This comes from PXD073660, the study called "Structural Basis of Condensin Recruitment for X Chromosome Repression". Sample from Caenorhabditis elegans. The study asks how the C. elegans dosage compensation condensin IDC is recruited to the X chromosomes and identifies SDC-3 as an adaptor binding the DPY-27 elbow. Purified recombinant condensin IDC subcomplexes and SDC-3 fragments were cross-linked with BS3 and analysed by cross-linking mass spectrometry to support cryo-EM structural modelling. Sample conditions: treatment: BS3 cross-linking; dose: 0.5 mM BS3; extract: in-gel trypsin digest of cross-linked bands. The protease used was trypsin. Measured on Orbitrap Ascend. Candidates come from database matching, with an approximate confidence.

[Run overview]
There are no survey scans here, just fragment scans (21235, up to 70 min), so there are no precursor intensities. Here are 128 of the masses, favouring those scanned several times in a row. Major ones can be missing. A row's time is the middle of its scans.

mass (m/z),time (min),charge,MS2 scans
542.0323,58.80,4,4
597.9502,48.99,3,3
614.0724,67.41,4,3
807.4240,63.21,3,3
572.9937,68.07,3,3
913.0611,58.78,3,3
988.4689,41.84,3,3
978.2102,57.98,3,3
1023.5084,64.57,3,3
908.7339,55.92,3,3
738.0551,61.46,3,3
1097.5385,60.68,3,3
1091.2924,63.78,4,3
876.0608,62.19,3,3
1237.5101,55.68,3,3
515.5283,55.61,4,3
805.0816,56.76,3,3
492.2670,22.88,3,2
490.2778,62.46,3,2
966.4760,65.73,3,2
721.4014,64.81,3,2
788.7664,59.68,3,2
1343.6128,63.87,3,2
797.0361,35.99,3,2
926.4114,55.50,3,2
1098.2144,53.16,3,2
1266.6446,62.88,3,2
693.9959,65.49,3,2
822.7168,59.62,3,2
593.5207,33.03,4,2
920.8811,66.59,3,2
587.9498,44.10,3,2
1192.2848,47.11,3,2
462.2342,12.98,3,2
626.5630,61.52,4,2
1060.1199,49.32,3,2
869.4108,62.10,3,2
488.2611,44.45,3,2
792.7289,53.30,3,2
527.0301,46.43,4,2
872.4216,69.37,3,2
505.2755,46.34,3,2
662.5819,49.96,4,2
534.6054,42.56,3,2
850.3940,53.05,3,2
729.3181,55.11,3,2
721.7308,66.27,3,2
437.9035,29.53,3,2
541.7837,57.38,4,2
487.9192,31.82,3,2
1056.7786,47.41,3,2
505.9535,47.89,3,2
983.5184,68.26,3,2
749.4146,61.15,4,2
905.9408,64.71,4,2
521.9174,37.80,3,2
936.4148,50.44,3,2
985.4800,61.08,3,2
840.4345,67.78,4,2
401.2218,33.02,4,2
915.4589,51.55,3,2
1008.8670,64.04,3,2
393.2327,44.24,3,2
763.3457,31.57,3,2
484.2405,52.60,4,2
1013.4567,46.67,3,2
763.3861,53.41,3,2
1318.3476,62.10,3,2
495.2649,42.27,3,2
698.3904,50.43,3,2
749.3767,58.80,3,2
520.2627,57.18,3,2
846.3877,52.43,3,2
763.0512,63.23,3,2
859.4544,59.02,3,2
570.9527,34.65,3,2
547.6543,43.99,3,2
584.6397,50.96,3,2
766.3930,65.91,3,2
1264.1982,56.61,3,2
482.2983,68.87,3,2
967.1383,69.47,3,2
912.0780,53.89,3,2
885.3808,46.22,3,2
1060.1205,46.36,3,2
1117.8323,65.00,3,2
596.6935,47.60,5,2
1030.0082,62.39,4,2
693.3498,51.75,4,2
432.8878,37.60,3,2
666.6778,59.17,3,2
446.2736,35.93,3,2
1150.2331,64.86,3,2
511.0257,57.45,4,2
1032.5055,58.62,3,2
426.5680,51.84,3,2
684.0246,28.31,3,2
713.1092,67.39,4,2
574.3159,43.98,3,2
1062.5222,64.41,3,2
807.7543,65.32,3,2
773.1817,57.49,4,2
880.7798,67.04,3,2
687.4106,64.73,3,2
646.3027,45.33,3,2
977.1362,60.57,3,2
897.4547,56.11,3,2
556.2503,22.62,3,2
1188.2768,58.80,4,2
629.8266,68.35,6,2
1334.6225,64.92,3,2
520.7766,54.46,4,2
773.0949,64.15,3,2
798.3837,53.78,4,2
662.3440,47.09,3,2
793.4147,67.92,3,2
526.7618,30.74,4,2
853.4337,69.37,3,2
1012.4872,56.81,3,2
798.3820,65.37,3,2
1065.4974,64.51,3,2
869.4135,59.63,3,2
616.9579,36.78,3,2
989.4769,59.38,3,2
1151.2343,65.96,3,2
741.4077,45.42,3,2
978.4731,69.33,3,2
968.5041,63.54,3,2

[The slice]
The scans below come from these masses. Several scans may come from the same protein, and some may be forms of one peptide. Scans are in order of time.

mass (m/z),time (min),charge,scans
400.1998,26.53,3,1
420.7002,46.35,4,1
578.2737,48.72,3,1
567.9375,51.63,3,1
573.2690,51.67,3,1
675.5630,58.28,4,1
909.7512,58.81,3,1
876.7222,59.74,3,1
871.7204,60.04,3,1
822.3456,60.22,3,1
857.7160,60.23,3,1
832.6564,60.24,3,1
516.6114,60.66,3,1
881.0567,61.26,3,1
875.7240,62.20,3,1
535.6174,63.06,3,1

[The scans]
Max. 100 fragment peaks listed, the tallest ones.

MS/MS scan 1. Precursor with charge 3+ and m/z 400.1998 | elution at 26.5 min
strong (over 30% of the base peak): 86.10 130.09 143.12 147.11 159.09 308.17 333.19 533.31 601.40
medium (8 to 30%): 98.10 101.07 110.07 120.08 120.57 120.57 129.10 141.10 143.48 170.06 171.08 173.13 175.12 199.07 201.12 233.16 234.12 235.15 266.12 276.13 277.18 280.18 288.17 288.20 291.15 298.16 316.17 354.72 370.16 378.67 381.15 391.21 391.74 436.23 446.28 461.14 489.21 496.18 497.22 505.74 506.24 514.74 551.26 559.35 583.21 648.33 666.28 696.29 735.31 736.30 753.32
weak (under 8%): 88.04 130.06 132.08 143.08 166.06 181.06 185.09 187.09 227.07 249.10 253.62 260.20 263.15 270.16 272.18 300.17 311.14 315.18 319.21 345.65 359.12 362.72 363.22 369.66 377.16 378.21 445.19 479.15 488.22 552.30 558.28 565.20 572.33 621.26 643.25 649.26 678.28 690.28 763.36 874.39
Annotation: 86.10: imm L/I; 88.04: imm D; 101.07: imm Q; 110.07: imm H; 129.10: y1-H2O; 130.09: y1-NH3; 143.12: a1; 147.11: y1; 159.09: imm W; 173.13: int(SL-CO); 201.12: int(SL); 266.12: int(HQ); 272.18: int(LW-CO); 276.13: b4^2; 280.18: a2; 300.17: int(LW); 308.17: b2; 315.18: y2-H2O; 316.17: y2-NH3; 333.19: y2; 359.12: int(QDD); 377.16: b6^2; 381.15: int(HQD); 436.23: b3; 446.28: y3; 496.18: int(HQDD); 505.74: y8-H2O^2; 514.74: y8^2; 533.31: y4; 551.26: b4; 648.33: y5; 649.26: b5-NH3; 666.28: b5; 735.31: b6-H2O; 753.32: b6; 763.36: y6; 874.39: y7-NH3
Assignment: [+57.0215]-IHQDDSLWK (fair); else IH[+57.0215]QDDSLWK (speculative)
Same sequence; the site is what is uncertain.

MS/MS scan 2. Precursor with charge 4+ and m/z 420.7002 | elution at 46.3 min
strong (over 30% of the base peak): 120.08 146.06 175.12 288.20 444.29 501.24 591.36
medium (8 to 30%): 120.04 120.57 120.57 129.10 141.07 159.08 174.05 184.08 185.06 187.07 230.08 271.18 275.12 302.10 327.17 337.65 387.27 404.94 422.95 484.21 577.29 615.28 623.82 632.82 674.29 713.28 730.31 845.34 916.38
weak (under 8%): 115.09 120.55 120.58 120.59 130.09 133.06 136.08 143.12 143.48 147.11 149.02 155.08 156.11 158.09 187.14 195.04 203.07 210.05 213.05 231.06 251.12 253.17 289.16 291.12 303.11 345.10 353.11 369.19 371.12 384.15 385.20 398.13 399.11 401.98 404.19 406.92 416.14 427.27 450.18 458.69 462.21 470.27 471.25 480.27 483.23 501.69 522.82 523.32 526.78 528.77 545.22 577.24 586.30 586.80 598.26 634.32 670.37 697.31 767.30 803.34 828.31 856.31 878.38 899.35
Annotation: 120.08: imm F; 158.09: y1-NH3; 159.08: a2; 175.12: y1; 187.07: b2; 203.07: int(DD-CO); 230.08: int(DN); 231.06: int(DD); 271.18: y2-NH3; 288.20: y2; 302.10: b3; 345.10: int(DDN); 369.19: int(PDR); 384.15: b7-NH3^2; 387.27: y3; 398.13: b4-H2O; 399.11: b4-NH3; 416.14: b4; 427.27: y4-NH3; 444.29: y4; 450.18: b8^2; 462.21: int(RDW[+3.9949]); 483.23: int(NPDR); 484.21: int(PDRD); 526.78: y8^2; 545.22: b9^2; 577.24: int(DRDW[+3.9949]); 591.36: y5; 623.82: y10-H2O^2; 632.82: y10^2; 674.29: int(PDRDW[+3.9949]); 767.30: b7-NH3; 899.35: b8
Assignment: ADDNPDRDW[+3.9949]FGVIR (good)

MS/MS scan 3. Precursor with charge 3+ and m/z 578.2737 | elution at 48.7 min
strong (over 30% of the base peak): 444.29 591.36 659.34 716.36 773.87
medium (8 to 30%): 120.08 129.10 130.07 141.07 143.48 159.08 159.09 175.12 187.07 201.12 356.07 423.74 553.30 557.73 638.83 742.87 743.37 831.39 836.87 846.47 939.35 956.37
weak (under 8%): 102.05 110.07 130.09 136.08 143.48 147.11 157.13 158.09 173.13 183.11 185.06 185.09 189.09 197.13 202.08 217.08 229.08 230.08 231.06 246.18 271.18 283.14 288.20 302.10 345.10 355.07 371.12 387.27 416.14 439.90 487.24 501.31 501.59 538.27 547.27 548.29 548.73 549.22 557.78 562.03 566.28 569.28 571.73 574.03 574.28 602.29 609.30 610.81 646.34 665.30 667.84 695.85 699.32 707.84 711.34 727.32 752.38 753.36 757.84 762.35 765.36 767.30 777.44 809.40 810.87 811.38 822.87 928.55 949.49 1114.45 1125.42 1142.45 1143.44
Against scan 2, this peptide measures about 53.03 Da heavier. Recurring here: that scan's b2, b3, b4, y1, y2, y3, y4 and y5. Moved by the same mass, divided by the ion's charge: that scan's b9^2 to 571.73, y8^2 to 553.30, y10^2 to 659.34.
Annotation: 120.08: imm F; 158.09: y1-NH3; 159.08: a2; 159.09: imm W; 175.12: y1; 187.07: b2; 202.08: int(DN-CO); 230.08: int(DN); 231.06: int(DD); 271.18: y2-NH3; 288.20: y2; 302.10: b3; 345.10: int(DDN); 387.27: y3; 416.14: b4; 444.29: y4; 553.30: y8^2; 571.73: b9^2; 591.36: y5; 602.29: y9-NH3^2; 610.81: y9^2; 659.34: y10^2; 707.84: y11-NH3^2; 716.36: y11^2; 727.32: int(PDRD[+57.0215]W); 765.36: y12-NH3^2; 767.30: b7-NH3; 773.87: y12^2; 777.44: y6; 822.87: y13-NH3^2; 831.39: y13^2; 939.35: b8-NH3; 949.49: y7; 956.37: b8; 1114.45: a9; 1125.42: b9-NH3; 1142.45: b9; 1143.44: b9+i
Assignment: ADDNPDRD[+57.0215]WFGVIR (good)

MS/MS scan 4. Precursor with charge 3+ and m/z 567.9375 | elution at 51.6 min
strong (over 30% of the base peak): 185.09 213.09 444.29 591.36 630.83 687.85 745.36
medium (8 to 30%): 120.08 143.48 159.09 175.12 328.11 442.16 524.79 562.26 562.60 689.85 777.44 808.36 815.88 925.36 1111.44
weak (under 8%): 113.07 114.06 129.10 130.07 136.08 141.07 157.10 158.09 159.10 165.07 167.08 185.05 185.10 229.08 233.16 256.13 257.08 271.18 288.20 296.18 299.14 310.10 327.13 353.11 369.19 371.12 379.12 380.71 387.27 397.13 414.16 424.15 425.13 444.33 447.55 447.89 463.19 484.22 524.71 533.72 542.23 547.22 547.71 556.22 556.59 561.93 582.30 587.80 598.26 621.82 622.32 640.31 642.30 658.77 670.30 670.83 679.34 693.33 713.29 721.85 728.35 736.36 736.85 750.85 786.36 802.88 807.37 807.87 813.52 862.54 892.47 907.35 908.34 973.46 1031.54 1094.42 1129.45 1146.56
Relative to scan 3, the neutral mass is about 31.01 Da lighter. Shared peaks include that scan's y1, y2, y3, y4, y5 and y6. Shifted by that mass, divided by the ion's charge: scan 3's b8 to 925.36, b9 to 1111.44, b9^2 to 556.22.
Annotation: 120.08: imm F; 129.10: int(GV-CO); 157.10: int(GV); 158.09: y1-NH3; 159.09: imm W; 175.12: y1; 185.09: a2; 213.09: b2; 271.18: y2-NH3; 288.20: y2; 296.18: y5^2; 310.10: b3-H2O; 327.13: int(DNP); 328.11: b3; 369.19: int(PDR); 380.71: y6-NH3^2; 387.27: y3; 414.16: a4; 424.15: b4-H2O; 425.13: b4-NH3; 442.16: b4; 444.29: y4; 463.19: b8^2; 484.22: int(PDRD); 524.79: y8^2; 547.22: b9-H2O^2; 547.71: b9-NH3^2; 556.22: b9^2; 561.93: parent-H2O^3; 562.26: parent-NH3^3; 562.60: parent-NH3^3+i; 582.30: y9^2; 591.36: y5; 621.82: y10-H2O^2; 622.32: y10-NH3^2; 630.83: y10^2; 670.30: int(PDRDW); 679.34: y11-NH3^2; 687.85: y11^2; 736.36: y12-H2O^2; 736.85: y12-NH3^2; 745.36: y12^2; 777.44: y6; 802.88: y13^2; 892.47: y7; 907.35: b8-H2O; 908.34: b8-NH3; 925.36: b8; 1031.54: y8-NH3; 1094.42: b9-NH3; 1111.44: b9; 1146.56: y9-NH3
Assignment: [+26.0157]-ADDNPDRDWFGVIR (fair)

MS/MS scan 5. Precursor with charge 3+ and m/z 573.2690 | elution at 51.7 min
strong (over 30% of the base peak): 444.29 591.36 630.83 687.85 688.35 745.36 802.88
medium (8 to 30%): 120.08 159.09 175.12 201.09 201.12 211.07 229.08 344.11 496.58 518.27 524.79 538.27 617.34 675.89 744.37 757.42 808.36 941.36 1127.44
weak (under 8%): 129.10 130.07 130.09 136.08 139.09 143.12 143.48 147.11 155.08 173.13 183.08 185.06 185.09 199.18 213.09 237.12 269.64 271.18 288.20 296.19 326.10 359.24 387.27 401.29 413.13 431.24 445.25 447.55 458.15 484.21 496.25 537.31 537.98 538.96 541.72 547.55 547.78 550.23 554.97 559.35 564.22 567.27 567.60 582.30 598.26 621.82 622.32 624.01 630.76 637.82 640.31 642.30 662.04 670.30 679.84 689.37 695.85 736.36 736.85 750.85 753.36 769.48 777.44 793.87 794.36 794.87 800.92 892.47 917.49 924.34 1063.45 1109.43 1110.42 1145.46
Against scan 3, the neutral mass is about 15.01 Da lighter. Shared peaks include scan 3's y1, y2, y3, y4, y5 and y6. Moved by the same mass, divided by the ion's charge: scan 3's b8 to 941.36, b9 to 1127.44, b9^2 to 564.22.
Annotation: 120.08: imm F; 159.09: imm W; 175.12: y1; 185.09: int(PD-CO); 201.09: a2; 211.07: b2-H2O; 213.09: int(PD); 229.08: b2; 271.18: y2-NH3; 288.20: y2; 296.19: y5^2; 326.10: b3-H2O; 344.11: b3; 387.27: y3; 444.29: y4; 458.15: b4; 484.21: int(PDRD); 524.79: y8^2; 564.22: b9^2; 567.27: parent-H2O^3; 567.60: parent-NH3^3; 582.30: y9^2; 591.36: y5; 621.82: y10-H2O^2; 622.32: y10-NH3^2; 630.83: y10^2; 670.30: int(PDRDW); 687.85: y11^2; 688.35: y11^2+i; 736.36: y12-H2O^2; 736.85: y12-NH3^2; 745.36: y12^2; 777.44: y6; 793.87: y13-H2O^2; 794.36: y13-NH3^2; 794.87: y13-NH3^2+i; 802.88: y13^2; 892.47: y7; 924.34: b8-NH3; 941.36: b8; 1109.43: b9-H2O; 1110.42: b9-NH3; 1127.44: b9
Assignment: [+42.0106]-ADDNPDRDWFGVIR (good)

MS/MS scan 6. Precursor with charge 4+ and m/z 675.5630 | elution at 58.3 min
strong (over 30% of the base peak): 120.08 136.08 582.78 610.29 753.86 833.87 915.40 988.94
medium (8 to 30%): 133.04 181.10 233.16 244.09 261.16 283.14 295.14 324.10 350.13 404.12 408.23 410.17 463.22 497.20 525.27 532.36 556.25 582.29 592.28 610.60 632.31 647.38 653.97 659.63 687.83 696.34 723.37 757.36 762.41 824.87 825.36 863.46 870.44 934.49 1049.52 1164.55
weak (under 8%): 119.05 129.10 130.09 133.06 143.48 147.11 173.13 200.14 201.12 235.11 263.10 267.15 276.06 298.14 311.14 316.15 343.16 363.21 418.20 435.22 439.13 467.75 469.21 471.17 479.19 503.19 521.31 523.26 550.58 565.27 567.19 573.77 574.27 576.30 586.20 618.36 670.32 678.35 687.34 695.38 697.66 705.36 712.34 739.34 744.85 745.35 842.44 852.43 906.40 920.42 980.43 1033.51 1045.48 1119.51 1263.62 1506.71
Annotation: 120.08: imm F; 129.10: y1-H2O; 130.09: y1-NH3; 133.04: imm C(cam); 136.08: imm Y; 147.11: y1; 173.13: a2; 201.12: b2; 233.16: int(FL-CO); 235.11: int(DF-CO); 244.09: int(DQ); 261.16: int(FL); 263.10: int(DF); 267.15: int(FF-CO); 276.06: int(C[+57.0215]D); 283.14: int(FY-CO); 295.14: int(FF); 298.14: b3-H2O; 311.14: int(FY); 316.15: b3; 324.10: int(YC[+57.0215]); 343.16: int(DQV); 350.13: int(SDF); 404.12: int(C[+57.0215]DQ); 408.23: int(FFL); 410.17: int(DFF); 435.22: a4; 439.13: int(YC[+57.0215]D); 463.22: b4; 467.75: y8^2; 471.17: int(FYC[+57.0215]); 497.20: int(SDFF); 503.19: int(C[+57.0215]DQV); 523.26: int(DFFL); 525.27: y9^2; 532.36: y4; 556.25: y14^3; 567.19: int(YC[+57.0215]DQ); 573.77: y10-H2O^2; 574.27: y10-H2O^2+i; 582.29: a5; 582.78: y10^2; 586.20: int(FYC[+57.0215]D); 592.28: b5-H2O; 610.29: b5; 610.60: y15^3; 632.31: y11^2; 647.38: y5; 659.63: y16^3; 687.34: y12-H2O^2; 687.83: y12-NH3^2; 695.38: a6; 696.34: y12^2; 705.36: b6-H2O; 723.37: b6; 744.85: y13-H2O^2; 745.35: y13-NH3^2; 753.86: y13^2; 762.41: y6; 824.87: y14-H2O^2; 825.36: y14-NH3^2; 833.87: y14^2; 842.44: a7; 852.43: b7-H2O; 863.46: y7; 870.44: b7; 906.40: y15-H2O^2; 915.40: y15^2; 934.49: y8; 980.43: y16-NH3^2; 988.94: y16^2; 1033.51: b8; 1045.48: y17^2; 1049.52: y9; 1164.55: y10; 1263.62: y11; 1506.71: y13
Assignment: ISDFFLFYC[+57.0215]DQVDDATDDTRKK (firm)

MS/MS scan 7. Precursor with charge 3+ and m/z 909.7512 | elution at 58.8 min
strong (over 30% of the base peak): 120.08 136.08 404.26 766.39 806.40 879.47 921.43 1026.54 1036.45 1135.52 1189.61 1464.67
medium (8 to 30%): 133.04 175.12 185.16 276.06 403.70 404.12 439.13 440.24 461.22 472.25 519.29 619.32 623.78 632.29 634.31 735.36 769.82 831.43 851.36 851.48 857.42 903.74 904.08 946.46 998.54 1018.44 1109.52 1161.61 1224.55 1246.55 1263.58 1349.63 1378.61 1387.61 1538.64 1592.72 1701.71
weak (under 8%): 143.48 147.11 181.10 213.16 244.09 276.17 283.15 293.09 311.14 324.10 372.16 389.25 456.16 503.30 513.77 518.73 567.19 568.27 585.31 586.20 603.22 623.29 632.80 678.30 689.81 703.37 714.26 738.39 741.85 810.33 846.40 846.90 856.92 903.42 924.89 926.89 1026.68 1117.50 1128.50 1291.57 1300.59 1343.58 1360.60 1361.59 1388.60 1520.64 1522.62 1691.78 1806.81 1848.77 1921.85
Annotation: 120.08: imm F; 133.04: imm C(cam); 136.08: imm Y; 147.11: y1; 244.09: int(DQ); 276.06: int(C[+57.0215]D); 283.15: int(FY-CO); 311.14: int(FY); 324.10: int(YC[+57.0215]); 403.70: y7^2; 404.12: int(C[+57.0215]DQ); 404.26: y3; 439.13: int(YC[+57.0215]D); 440.24: b7^2; 461.22: y8^2; 472.25: b4; 513.77: b8^2; 518.73: y9^2; 519.29: y4; 567.19: int(YC[+57.0215]DQ); 568.27: y10^2; 586.20: int(FYC[+57.0215]D); 619.32: b5; 623.29: y11-H2O^2; 623.78: y11-NH3^2; 634.31: y5; 689.81: y12^2; 735.36: y6; 738.39: a6; 766.39: b6; 769.82: y13^2; 806.40: y7; 846.40: b13^2; 846.90: b13^2+i; 851.36: y14^2; 851.48: a7; 879.47: b7; 903.42: y8-H2O; 903.74: parent-H2O^3; 904.08: parent-NH3^3; 921.43: y8; 924.89: y15^2; 998.54: a8; 1018.44: y9-H2O; 1026.54: b8; 1036.45: y9; 1128.50: y18^2; 1135.52: y10; 1161.61: a9; 1189.61: b9; 1246.55: y11-NH3; 1263.58: y11; 1349.63: b10; 1360.60: y12-H2O; 1361.59: y12-NH3; 1378.61: y12; 1464.67: b11; 1520.64: y13-H2O; 1538.64: y13; 1592.72: b12; 1691.78: b13; 1701.71: y14; 1806.81: b14; 1848.77: y15; 1921.85: b15
Assignment: RISDFFLFYC[+57.0215]DQVDDATDDTRK (firm)

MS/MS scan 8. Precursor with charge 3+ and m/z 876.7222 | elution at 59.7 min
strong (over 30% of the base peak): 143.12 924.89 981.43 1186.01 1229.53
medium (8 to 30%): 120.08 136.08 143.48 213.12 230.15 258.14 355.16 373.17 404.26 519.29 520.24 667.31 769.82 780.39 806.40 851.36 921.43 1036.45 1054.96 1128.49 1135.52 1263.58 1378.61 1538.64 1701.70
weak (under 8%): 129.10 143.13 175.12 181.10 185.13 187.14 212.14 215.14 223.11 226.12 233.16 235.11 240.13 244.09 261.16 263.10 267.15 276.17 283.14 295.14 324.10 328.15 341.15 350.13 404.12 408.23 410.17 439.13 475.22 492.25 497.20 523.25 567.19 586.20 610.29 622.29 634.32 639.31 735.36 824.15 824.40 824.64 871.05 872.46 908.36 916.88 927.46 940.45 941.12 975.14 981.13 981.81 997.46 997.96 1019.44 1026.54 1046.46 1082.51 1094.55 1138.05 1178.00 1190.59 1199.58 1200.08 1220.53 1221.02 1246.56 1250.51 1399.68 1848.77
Against scan 7, the neutral mass is about 99.09 Da lighter. The peaks in common include scan 7's y12, y13, y13^2, y14, y14^2, y15, y15^2 and y18^2. Shifted by that mass: scan 7's b4 to 373.17 (b3 here), b5 to 520.24 (b4 here), b6 to 667.31 (b5 here), b7 to 780.39 (b6 here), b8 to 927.46 (b7 here).
Annotation: 120.08: imm F; 129.10: y1-H2O; 136.08: imm Y; 143.12: a1; 230.15: a2; 233.16: int(FL-CO); 235.11: int(DF-CO); 240.13: b2-H2O; 244.09: int(DQ); 258.14: b2; 261.16: int(FL); 263.10: int(DF); 267.15: int(FF-CO); 295.14: int(FF); 324.10: int(YC[+57.0215]); 350.13: int(SDF); 355.16: b3-H2O; 373.17: b3; 404.12: int(C[+57.0215]DQ); 404.26: y3; 408.23: int(FFL); 410.17: int(DFF); 439.13: int(YC[+57.0215]D); 492.25: a4; 497.20: int(SDFF); 519.29: y4; 520.24: b4; 523.25: int(DFFL); 567.19: int(YC[+57.0215]DQ); 586.20: int(FYC[+57.0215]D); 634.32: y5; 639.31: a5; 667.31: b5; 735.36: y6; 769.82: y13^2; 780.39: b6; 806.40: y7; 851.36: y14^2; 871.05: parent-NH3^3; 921.43: y8; 924.89: y15^2; 927.46: b7; 981.43: y16^2; 1036.45: y9; 1046.46: y17-NH3^2; 1054.96: y17^2; 1128.49: y18^2; 1135.52: y10; 1186.01: y19^2; 1220.53: y20-H2O^2; 1221.02: y20-NH3^2; 1229.53: y20^2; 1246.56: y11-NH3; 1263.58: y11; 1378.61: y12; 1538.64: y13; 1701.70: y14; 1848.77: y15
Assignment: [+57.0215]-ISDFFLFYC[+57.0215]DQVDDATDDTRK (good)

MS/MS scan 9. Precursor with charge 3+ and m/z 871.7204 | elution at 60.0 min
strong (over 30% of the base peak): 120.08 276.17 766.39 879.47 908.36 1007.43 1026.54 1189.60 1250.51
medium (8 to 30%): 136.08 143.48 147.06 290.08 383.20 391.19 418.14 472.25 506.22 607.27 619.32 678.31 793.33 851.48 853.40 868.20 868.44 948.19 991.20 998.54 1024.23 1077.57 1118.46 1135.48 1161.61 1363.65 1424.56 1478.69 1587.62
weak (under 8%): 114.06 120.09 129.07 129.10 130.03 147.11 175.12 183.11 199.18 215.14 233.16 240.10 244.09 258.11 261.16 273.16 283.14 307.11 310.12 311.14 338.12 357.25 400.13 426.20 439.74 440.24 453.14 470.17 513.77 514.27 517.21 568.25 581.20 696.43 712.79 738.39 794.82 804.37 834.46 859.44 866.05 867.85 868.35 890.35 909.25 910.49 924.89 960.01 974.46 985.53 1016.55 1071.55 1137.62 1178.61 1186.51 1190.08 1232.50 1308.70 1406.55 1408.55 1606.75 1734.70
Relative to scan 7, this peptide measures about 114.09 Da lighter. Shared peaks include that scan's b4, b5, b6, b7, b7^2, b8, b8^2 and b9. Shifted by that mass, divided by the ion's charge: that scan's y13 to 1424.56 (y12 here), y13^2 to 712.79 (y12^2 here), y14 to 1587.62 (y13 here), y15 to 1734.70 (y14 here), y15^2 to 867.85 (y14^2 here).
Annotation: 120.08: imm F; 136.08: imm Y; 175.12: y1; 233.16: int(FL-CO); 244.09: int(DQ); 261.16: int(FL); 276.17: y2; 283.14: int(FY-CO); 290.08: int(C[+71.0371]D); 310.12: int(YC[+71.0371]-CO); 311.14: int(FY); 338.12: int(YC[+71.0371]); 391.19: y3; 418.14: int(C[+71.0371]DQ); 440.24: b7^2; 453.14: int(YC[+71.0371]D); 472.25: b4; 506.22: y4; 513.77: b8^2; 514.27: b8^2+i; 517.21: int(C[+71.0371]DQV); 568.25: y10^2; 581.20: int(YC[+71.0371]DQ); 607.27: y5; 619.32: b5; 678.31: y6; 712.79: y12^2; 738.39: a6; 766.39: b6; 793.33: y7; 851.48: a7; 853.40: b13^2; 866.05: parent-NH3^3; 867.85: y14^2; 868.35: y14^2+i; 879.47: b7; 890.35: y8-H2O; 908.36: y8; 998.54: a8; 1007.43: y9; 1026.54: b8; 1118.46: y10-NH3; 1135.48: y10; 1161.61: a9; 1189.60: b9; 1232.50: y11-H2O; 1250.51: y11; 1363.65: b10; 1406.55: y12-H2O; 1424.56: y12; 1478.69: b11; 1587.62: y13; 1606.75: b12; 1734.70: y14
Assignment: RISDFFLFYC[+71.0371]DQVDDATDDTR (good)

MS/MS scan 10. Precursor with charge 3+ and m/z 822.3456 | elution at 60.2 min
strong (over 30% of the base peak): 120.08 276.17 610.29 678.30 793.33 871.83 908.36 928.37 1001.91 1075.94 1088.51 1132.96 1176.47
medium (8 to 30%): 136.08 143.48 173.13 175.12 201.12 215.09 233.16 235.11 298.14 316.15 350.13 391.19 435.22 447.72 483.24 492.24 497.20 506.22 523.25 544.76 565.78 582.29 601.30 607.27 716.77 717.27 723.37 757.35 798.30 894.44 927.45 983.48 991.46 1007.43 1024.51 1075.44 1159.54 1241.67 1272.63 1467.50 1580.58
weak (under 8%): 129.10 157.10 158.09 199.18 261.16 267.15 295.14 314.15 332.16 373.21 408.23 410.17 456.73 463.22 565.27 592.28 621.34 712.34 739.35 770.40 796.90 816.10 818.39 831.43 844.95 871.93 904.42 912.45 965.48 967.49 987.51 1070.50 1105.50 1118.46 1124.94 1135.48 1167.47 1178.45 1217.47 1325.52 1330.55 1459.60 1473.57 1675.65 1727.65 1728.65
Against scan 6, the neutral mass is about 234.21 Da lighter. Shared peaks include that scan's b2, b3, b4, b5 and b6. Shifted by that mass, divided by the ion's charge: that scan's y14^2 to 716.77 (y12^2 here), y15^2 to 798.30 (y13^2 here), y16^2 to 871.83 (y14^2 here), y17^2 to 928.37 (y15^2 here).
Annotation: 120.08: imm F; 136.08: imm Y; 158.09: y1-NH3; 173.13: a2; 175.12: y1; 201.12: b2; 233.16: int(FL-CO); 261.16: int(FL); 267.15: int(FF-CO); 276.17: y2; 295.14: int(FF); 298.14: b3-H2O; 316.15: b3; 350.13: int(SDF); 391.19: y3; 408.23: int(FFL); 410.17: int(DFF); 435.22: a4; 463.22: b4; 497.20: int(SDFF); 506.22: y4; 523.25: int(DFFL); 582.29: a5; 592.28: b5-H2O; 607.27: y5; 610.29: b5; 678.30: y6; 716.77: y12^2; 717.27: y12^2+i; 723.37: b6; 793.33: y7; 798.30: y13^2; 871.83: y14^2; 908.36: y8; 928.37: y15^2; 1001.91: y16^2; 1007.43: y9; 1075.44: y17^2; 1075.94: y17^2+i; 1118.46: y10-NH3; 1132.96: y18^2; 1135.48: y10; 1167.47: y19-H2O^2; 1176.47: y19^2; 1330.55: b10
Assignment: ISDFFLFYC[+57.0215]DQVDDATDDTR with a sodium ion in place of a proton (+21.982 Da); the site is not settled (good)

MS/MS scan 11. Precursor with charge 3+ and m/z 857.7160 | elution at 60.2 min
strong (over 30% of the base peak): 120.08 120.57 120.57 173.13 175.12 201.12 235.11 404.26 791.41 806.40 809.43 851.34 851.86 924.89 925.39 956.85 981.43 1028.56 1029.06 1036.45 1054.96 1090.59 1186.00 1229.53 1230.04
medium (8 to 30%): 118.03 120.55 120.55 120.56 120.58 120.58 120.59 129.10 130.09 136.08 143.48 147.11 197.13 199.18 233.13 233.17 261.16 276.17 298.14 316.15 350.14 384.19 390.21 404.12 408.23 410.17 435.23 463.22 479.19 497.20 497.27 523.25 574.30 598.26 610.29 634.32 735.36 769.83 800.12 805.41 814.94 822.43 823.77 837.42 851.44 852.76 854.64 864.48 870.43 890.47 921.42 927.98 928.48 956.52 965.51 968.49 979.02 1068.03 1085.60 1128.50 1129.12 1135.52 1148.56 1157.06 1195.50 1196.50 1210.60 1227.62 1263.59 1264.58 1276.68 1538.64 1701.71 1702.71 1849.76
Relative to scan 8, the neutral mass is about 57.02 Da lighter. Recurring here: scan 8's y14, y14^2, y15^2, y16^2, y17^2, y18^2, y19^2 and y20^2. Moved by the same mass: scan 8's b2 to 201.12, b3 to 316.15, b4 to 463.22, b5 to 610.29, b7 to 870.43.
Annotation: 120.08: imm F; 129.10: y1-H2O; 130.09: y1-NH3; 136.08: imm Y; 147.11: y1; 173.13: a2; 201.12: b2; 298.14: b3-H2O; 316.15: b3; 350.14: int(SDF); 404.12: int(C[+57.0215]DQ); 404.26: y3; 408.23: int(FFL); 410.17: int(DFF); 435.23: a4; 463.22: b4; 497.20: int(SDFF); 523.25: int(DFFL); 610.29: b5; 634.32: y5; 735.36: y6; 769.83: y13^2; 806.40: y7; 851.34: y14^2; 870.43: b7; 921.42: y8; 924.89: y15^2; 925.39: y15^2+i; 981.43: y16^2; 1036.45: y9; 1054.96: y17^2; 1128.50: y18^2; 1135.52: y10; 1186.00: y19^2; 1229.53: y20^2; 1230.04: y20^2+i; 1263.59: y11; 1538.64: y13; 1701.71: y14; 1702.71: y14+i
Assignment: ISDFFLFYC[+57.0215]DQVDDATDDTRK (firm)

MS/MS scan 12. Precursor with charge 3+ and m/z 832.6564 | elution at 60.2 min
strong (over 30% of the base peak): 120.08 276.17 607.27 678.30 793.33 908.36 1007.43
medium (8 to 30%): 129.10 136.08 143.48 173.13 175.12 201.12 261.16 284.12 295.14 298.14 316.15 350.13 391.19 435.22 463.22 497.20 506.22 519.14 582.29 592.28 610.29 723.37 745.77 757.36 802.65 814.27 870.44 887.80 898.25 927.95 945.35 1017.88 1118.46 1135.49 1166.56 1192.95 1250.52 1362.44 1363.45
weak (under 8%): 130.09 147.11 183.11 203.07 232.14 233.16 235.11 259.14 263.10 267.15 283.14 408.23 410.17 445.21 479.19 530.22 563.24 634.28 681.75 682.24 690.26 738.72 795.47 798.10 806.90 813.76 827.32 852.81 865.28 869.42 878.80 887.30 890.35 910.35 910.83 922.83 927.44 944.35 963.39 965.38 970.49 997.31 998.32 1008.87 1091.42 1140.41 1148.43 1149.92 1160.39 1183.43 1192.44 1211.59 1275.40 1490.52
Against scan 10, the neutral mass is about 30.93 Da heavier. Shared peaks include scan 10's y3, y4, y5, y6, y7, y8, y9 and y10. Moved by the same mass, divided by the ion's charge: scan 10's y13^2 to 813.76, y14^2 to 887.30, y18^2 to 1148.43.
Annotation: 120.08: imm F; 136.08: imm Y; 173.13: a2; 175.12: y1; 183.11: b2-H2O; 201.12: b2; 203.07: int(SD); 233.16: int(FL-CO); 235.11: int(DF-CO); 259.14: y2-NH3; 261.16: int(FL); 263.10: int(DF); 267.15: int(FF-CO); 276.17: y2; 295.14: int(FF); 298.14: b3-H2O; 316.15: b3; 350.13: int(SDF); 391.19: y3; 408.23: int(FFL); 410.17: int(DFF); 435.22: a4; 445.21: b4-H2O; 463.22: b4; 497.20: int(SDFF); 506.22: y4; 582.29: a5; 592.28: b5-H2O; 607.27: y5; 610.29: b5; 678.30: y6; 723.37: b6; 793.33: y7; 813.76: y13^2; 814.27: y13^2+i; 870.44: b7; 887.30: y14^2; 887.80: y14^2+i; 890.35: y8-H2O; 908.36: y8; 1007.43: y9; 1008.87: y16-NH3^2; 1118.46: y10-NH3; 1135.49: y10; 1148.43: y18^2; 1183.43: y19-NH3^2
Assignment: ISDFFLFYC[+57.0215]DQVDDATDDTR and an iron(III) ion in place of three protons (+52.911 Da), position not fixed by the fragments (good)

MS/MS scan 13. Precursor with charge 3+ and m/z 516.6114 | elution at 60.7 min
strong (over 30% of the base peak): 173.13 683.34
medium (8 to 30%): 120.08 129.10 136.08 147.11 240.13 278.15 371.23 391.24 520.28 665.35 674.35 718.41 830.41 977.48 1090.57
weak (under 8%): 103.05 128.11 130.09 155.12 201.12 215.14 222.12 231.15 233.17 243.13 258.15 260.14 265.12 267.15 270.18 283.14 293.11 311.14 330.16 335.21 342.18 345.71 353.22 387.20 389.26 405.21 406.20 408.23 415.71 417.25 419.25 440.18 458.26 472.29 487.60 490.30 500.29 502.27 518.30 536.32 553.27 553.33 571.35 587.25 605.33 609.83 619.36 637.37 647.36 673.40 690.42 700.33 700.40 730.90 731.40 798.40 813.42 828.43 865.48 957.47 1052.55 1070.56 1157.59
Annotation: 120.08: imm F; 129.10: y1-H2O; 130.09: y1-NH3; 136.08: imm Y; 147.11: y1; 173.13: a2; 201.12: b2; 215.14: int(IE-CO); 240.13: int(EK-H2O); 243.13: int(IE); 258.15: int(EK); 260.14: y2-H2O; 265.12: int(YE-CO); 278.15: y2; 283.14: int(FY-CO); 293.11: int(YE); 311.14: int(FY); 330.16: b3; 342.18: y5^2; 353.22: int(IEK-H2O); 371.23: int(IEK); 389.26: int(KLF); 391.24: y3; 406.20: int(YEI); 408.23: int(LFF); 415.71: y6^2; 440.18: int(FYE); 458.26: b4; 487.60: y11^3; 502.27: y4-H2O; 518.30: int(EKLF); 520.28: y4; 536.32: int(KLFF); 553.27: int(FYEI); 553.33: b5-H2O; 571.35: b5; 587.25: int(FFYE); 609.83: y9^2; 665.35: y10-H2O^2; 674.35: y10^2; 683.34: y5; 690.42: a6; 700.40: b6-H2O; 718.41: b6; 730.90: y11^2; 731.40: y11^2+i; 830.41: y6; 865.48: b7; 977.48: y7; 1090.57: y8; 1157.59: b9
Assignment: SIEKLFFYEIMK (firm)

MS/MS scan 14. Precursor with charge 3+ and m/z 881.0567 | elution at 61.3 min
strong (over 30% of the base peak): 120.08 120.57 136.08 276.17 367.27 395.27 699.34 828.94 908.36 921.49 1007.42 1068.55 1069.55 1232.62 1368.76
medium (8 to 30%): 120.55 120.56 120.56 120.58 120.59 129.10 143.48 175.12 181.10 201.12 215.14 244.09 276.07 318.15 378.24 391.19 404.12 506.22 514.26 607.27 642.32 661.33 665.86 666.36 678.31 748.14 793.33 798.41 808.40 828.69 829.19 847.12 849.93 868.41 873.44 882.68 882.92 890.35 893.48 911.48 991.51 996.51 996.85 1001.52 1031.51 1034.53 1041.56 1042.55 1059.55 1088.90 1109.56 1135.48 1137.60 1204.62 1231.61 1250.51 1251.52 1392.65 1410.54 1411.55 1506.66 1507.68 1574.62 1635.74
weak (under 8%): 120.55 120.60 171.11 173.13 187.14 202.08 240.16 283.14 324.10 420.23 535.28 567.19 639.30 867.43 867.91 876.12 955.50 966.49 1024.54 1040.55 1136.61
Against scan 9, the neutral mass is about 28.01 Da heavier. Shared peaks include scan 9's y4, y5, y6, y7, y8, y9, y10 and y11.
Annotation: 120.08: imm F; 136.08: imm Y; 175.12: y1; 276.17: y2; 391.19: y3; 404.12: int(C[+57.0215]DQ); 506.22: y4; 514.26: b4; 567.19: int(YC[+57.0215]DQ); 607.27: y5; 661.33: b5; 678.31: y6; 793.33: y7; 808.40: b6; 890.35: y8-H2O; 908.36: y8; 921.49: b7; 1007.42: y9; 1040.55: a8; 1068.55: b8; 1069.55: b8+i; 1135.48: y10; 1231.61: b9; 1232.62: b9+i; 1250.51: y11; 1251.52: y11+i; 1410.54: y12; 1411.55: y12+i; 1506.66: b11; 1507.68: b11+i
Assignment: [+42.0106]-RISDFFLFYC[+57.0215]DQVDDATDDTR (tentative)

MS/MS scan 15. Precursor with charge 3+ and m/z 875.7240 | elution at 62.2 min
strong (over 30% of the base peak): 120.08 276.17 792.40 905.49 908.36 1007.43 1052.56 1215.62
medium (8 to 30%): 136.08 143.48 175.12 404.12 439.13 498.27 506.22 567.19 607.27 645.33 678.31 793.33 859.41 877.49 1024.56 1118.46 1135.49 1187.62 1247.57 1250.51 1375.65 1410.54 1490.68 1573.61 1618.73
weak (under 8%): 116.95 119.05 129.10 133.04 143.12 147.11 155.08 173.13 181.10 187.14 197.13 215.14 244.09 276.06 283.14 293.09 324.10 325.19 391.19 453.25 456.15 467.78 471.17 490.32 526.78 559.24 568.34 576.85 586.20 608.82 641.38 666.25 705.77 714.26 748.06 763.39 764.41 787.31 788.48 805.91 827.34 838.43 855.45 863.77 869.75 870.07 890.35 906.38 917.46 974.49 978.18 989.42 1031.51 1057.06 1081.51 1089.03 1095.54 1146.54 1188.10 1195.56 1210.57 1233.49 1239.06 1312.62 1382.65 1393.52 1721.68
Annotation: no ion series assigned
Assignment: not identified

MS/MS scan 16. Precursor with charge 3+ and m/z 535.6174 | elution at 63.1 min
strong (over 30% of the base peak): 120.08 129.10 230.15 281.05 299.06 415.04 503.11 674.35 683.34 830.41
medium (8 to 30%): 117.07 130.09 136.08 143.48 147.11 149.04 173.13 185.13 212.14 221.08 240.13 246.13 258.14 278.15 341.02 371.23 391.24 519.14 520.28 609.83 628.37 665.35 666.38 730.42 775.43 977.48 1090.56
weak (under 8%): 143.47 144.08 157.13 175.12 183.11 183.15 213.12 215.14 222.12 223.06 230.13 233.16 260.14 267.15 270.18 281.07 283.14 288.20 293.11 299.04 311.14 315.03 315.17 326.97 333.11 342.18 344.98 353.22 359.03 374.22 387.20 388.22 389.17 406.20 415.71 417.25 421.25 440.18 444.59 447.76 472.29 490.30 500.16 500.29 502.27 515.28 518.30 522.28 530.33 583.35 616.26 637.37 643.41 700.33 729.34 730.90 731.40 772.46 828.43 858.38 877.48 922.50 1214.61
Compared with scan 13, this peptide measures about 57.02 Da heavier. Shared peaks include that scan's y5^2, y6, y6^2, y7, y8, y9^2, y10^2 and y11^2. Shifted by that mass: that scan's b2 to 258.14, b4 to 515.28, b5 to 628.37, b6 to 775.43, b7 to 922.50.
Annotation: 117.07: a1; 120.08: imm F; 129.10: y1-H2O; 130.09: y1-NH3; 136.08: imm Y; 147.11: y1; 230.15: a2; 240.13: b2-H2O; 258.14: b2; 260.14: y2-H2O; 278.15: y2; 283.14: int(FY-CO); 293.11: int(YE); 311.14: int(FY); 342.18: y5^2; 353.22: int(IEK-H2O); 371.23: int(IEK); 388.22: b6^2; 391.24: y3; 406.20: int(YEI); 415.71: y6^2; 440.18: int(FYE); 502.27: y4-H2O; 515.28: b4; 518.30: int(EKLF); 520.28: y4; 609.83: y9^2; 628.37: b5; 665.35: y10-H2O^2; 674.35: y10^2; 683.34: y5; 730.90: y11^2; 731.40: y11^2+i; 775.43: b6; 830.41: y6; 922.50: b7; 977.48: y7; 1090.56: y8; 1214.61: b9
Assignment: [+57.0215]-SIEKLFFYEIMK (good)

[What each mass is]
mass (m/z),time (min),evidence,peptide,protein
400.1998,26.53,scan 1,[+57.0215]-IHQDDSLWK (site uncertain),dpy-28
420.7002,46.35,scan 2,ADDNPDRDW[+3.9949]FGVIR,dpy-28
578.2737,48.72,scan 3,ADDNPDRD[+57.0215]WFGVIR,dpy-28
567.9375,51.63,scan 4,[+26.0157]-ADDNPDRDWFGVIR (uncertain),"dpy-28, if the peptide is right"
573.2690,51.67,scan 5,[+42.0106]-ADDNPDRDWFGVIR,dpy-28
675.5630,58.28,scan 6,ISDFFLFYC[+57.0215]DQVDDATDDTRKK,dpy-28
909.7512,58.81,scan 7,RISDFFLFYC[+57.0215]DQVDDATDDTRK,dpy-28
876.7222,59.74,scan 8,[+57.0215]-ISDFFLFYC[+57.0215]DQVDDATDDTRK,dpy-28
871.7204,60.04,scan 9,RISDFFLFYC[+71.0371]DQVDDATDDTR,dpy-28
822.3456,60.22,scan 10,"ISDFFLFYC[+57.0215]DQVDDATDDTR and a sodium ion in place of a proton (+21.982 Da), position not fixed by the fragments",dpy-28
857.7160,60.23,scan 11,ISDFFLFYC[+57.0215]DQVDDATDDTRK,dpy-28
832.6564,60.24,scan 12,ISDFFLFYC[+57.0215]DQVDDATDDTR with an iron(III) ion in place of three protons (+52.911 Da) (unlocalised),dpy-28
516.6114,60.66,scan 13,SIEKLFFYEIMK,dpy-28
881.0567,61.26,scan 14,[+42.0106]-RISDFFLFYC[+57.0215]DQVDDATDDTR (uncertain),"dpy-28, if the peptide is right"
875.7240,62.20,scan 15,unknown,-
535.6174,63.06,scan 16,[+57.0215]-SIEKLFFYEIMK,dpy-28

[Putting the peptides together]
- Scans 1, 2, 3, 5, 6, 7, 8, 9, 10, 11, 12, 13 and 16: 8 peptides of Condensin complex subunit 1 (dpy-28, Q9U2M1). These scans cover residues 919-953 and 983-1005 of its 1499 residues. Scans 4 and 14 may belong here too.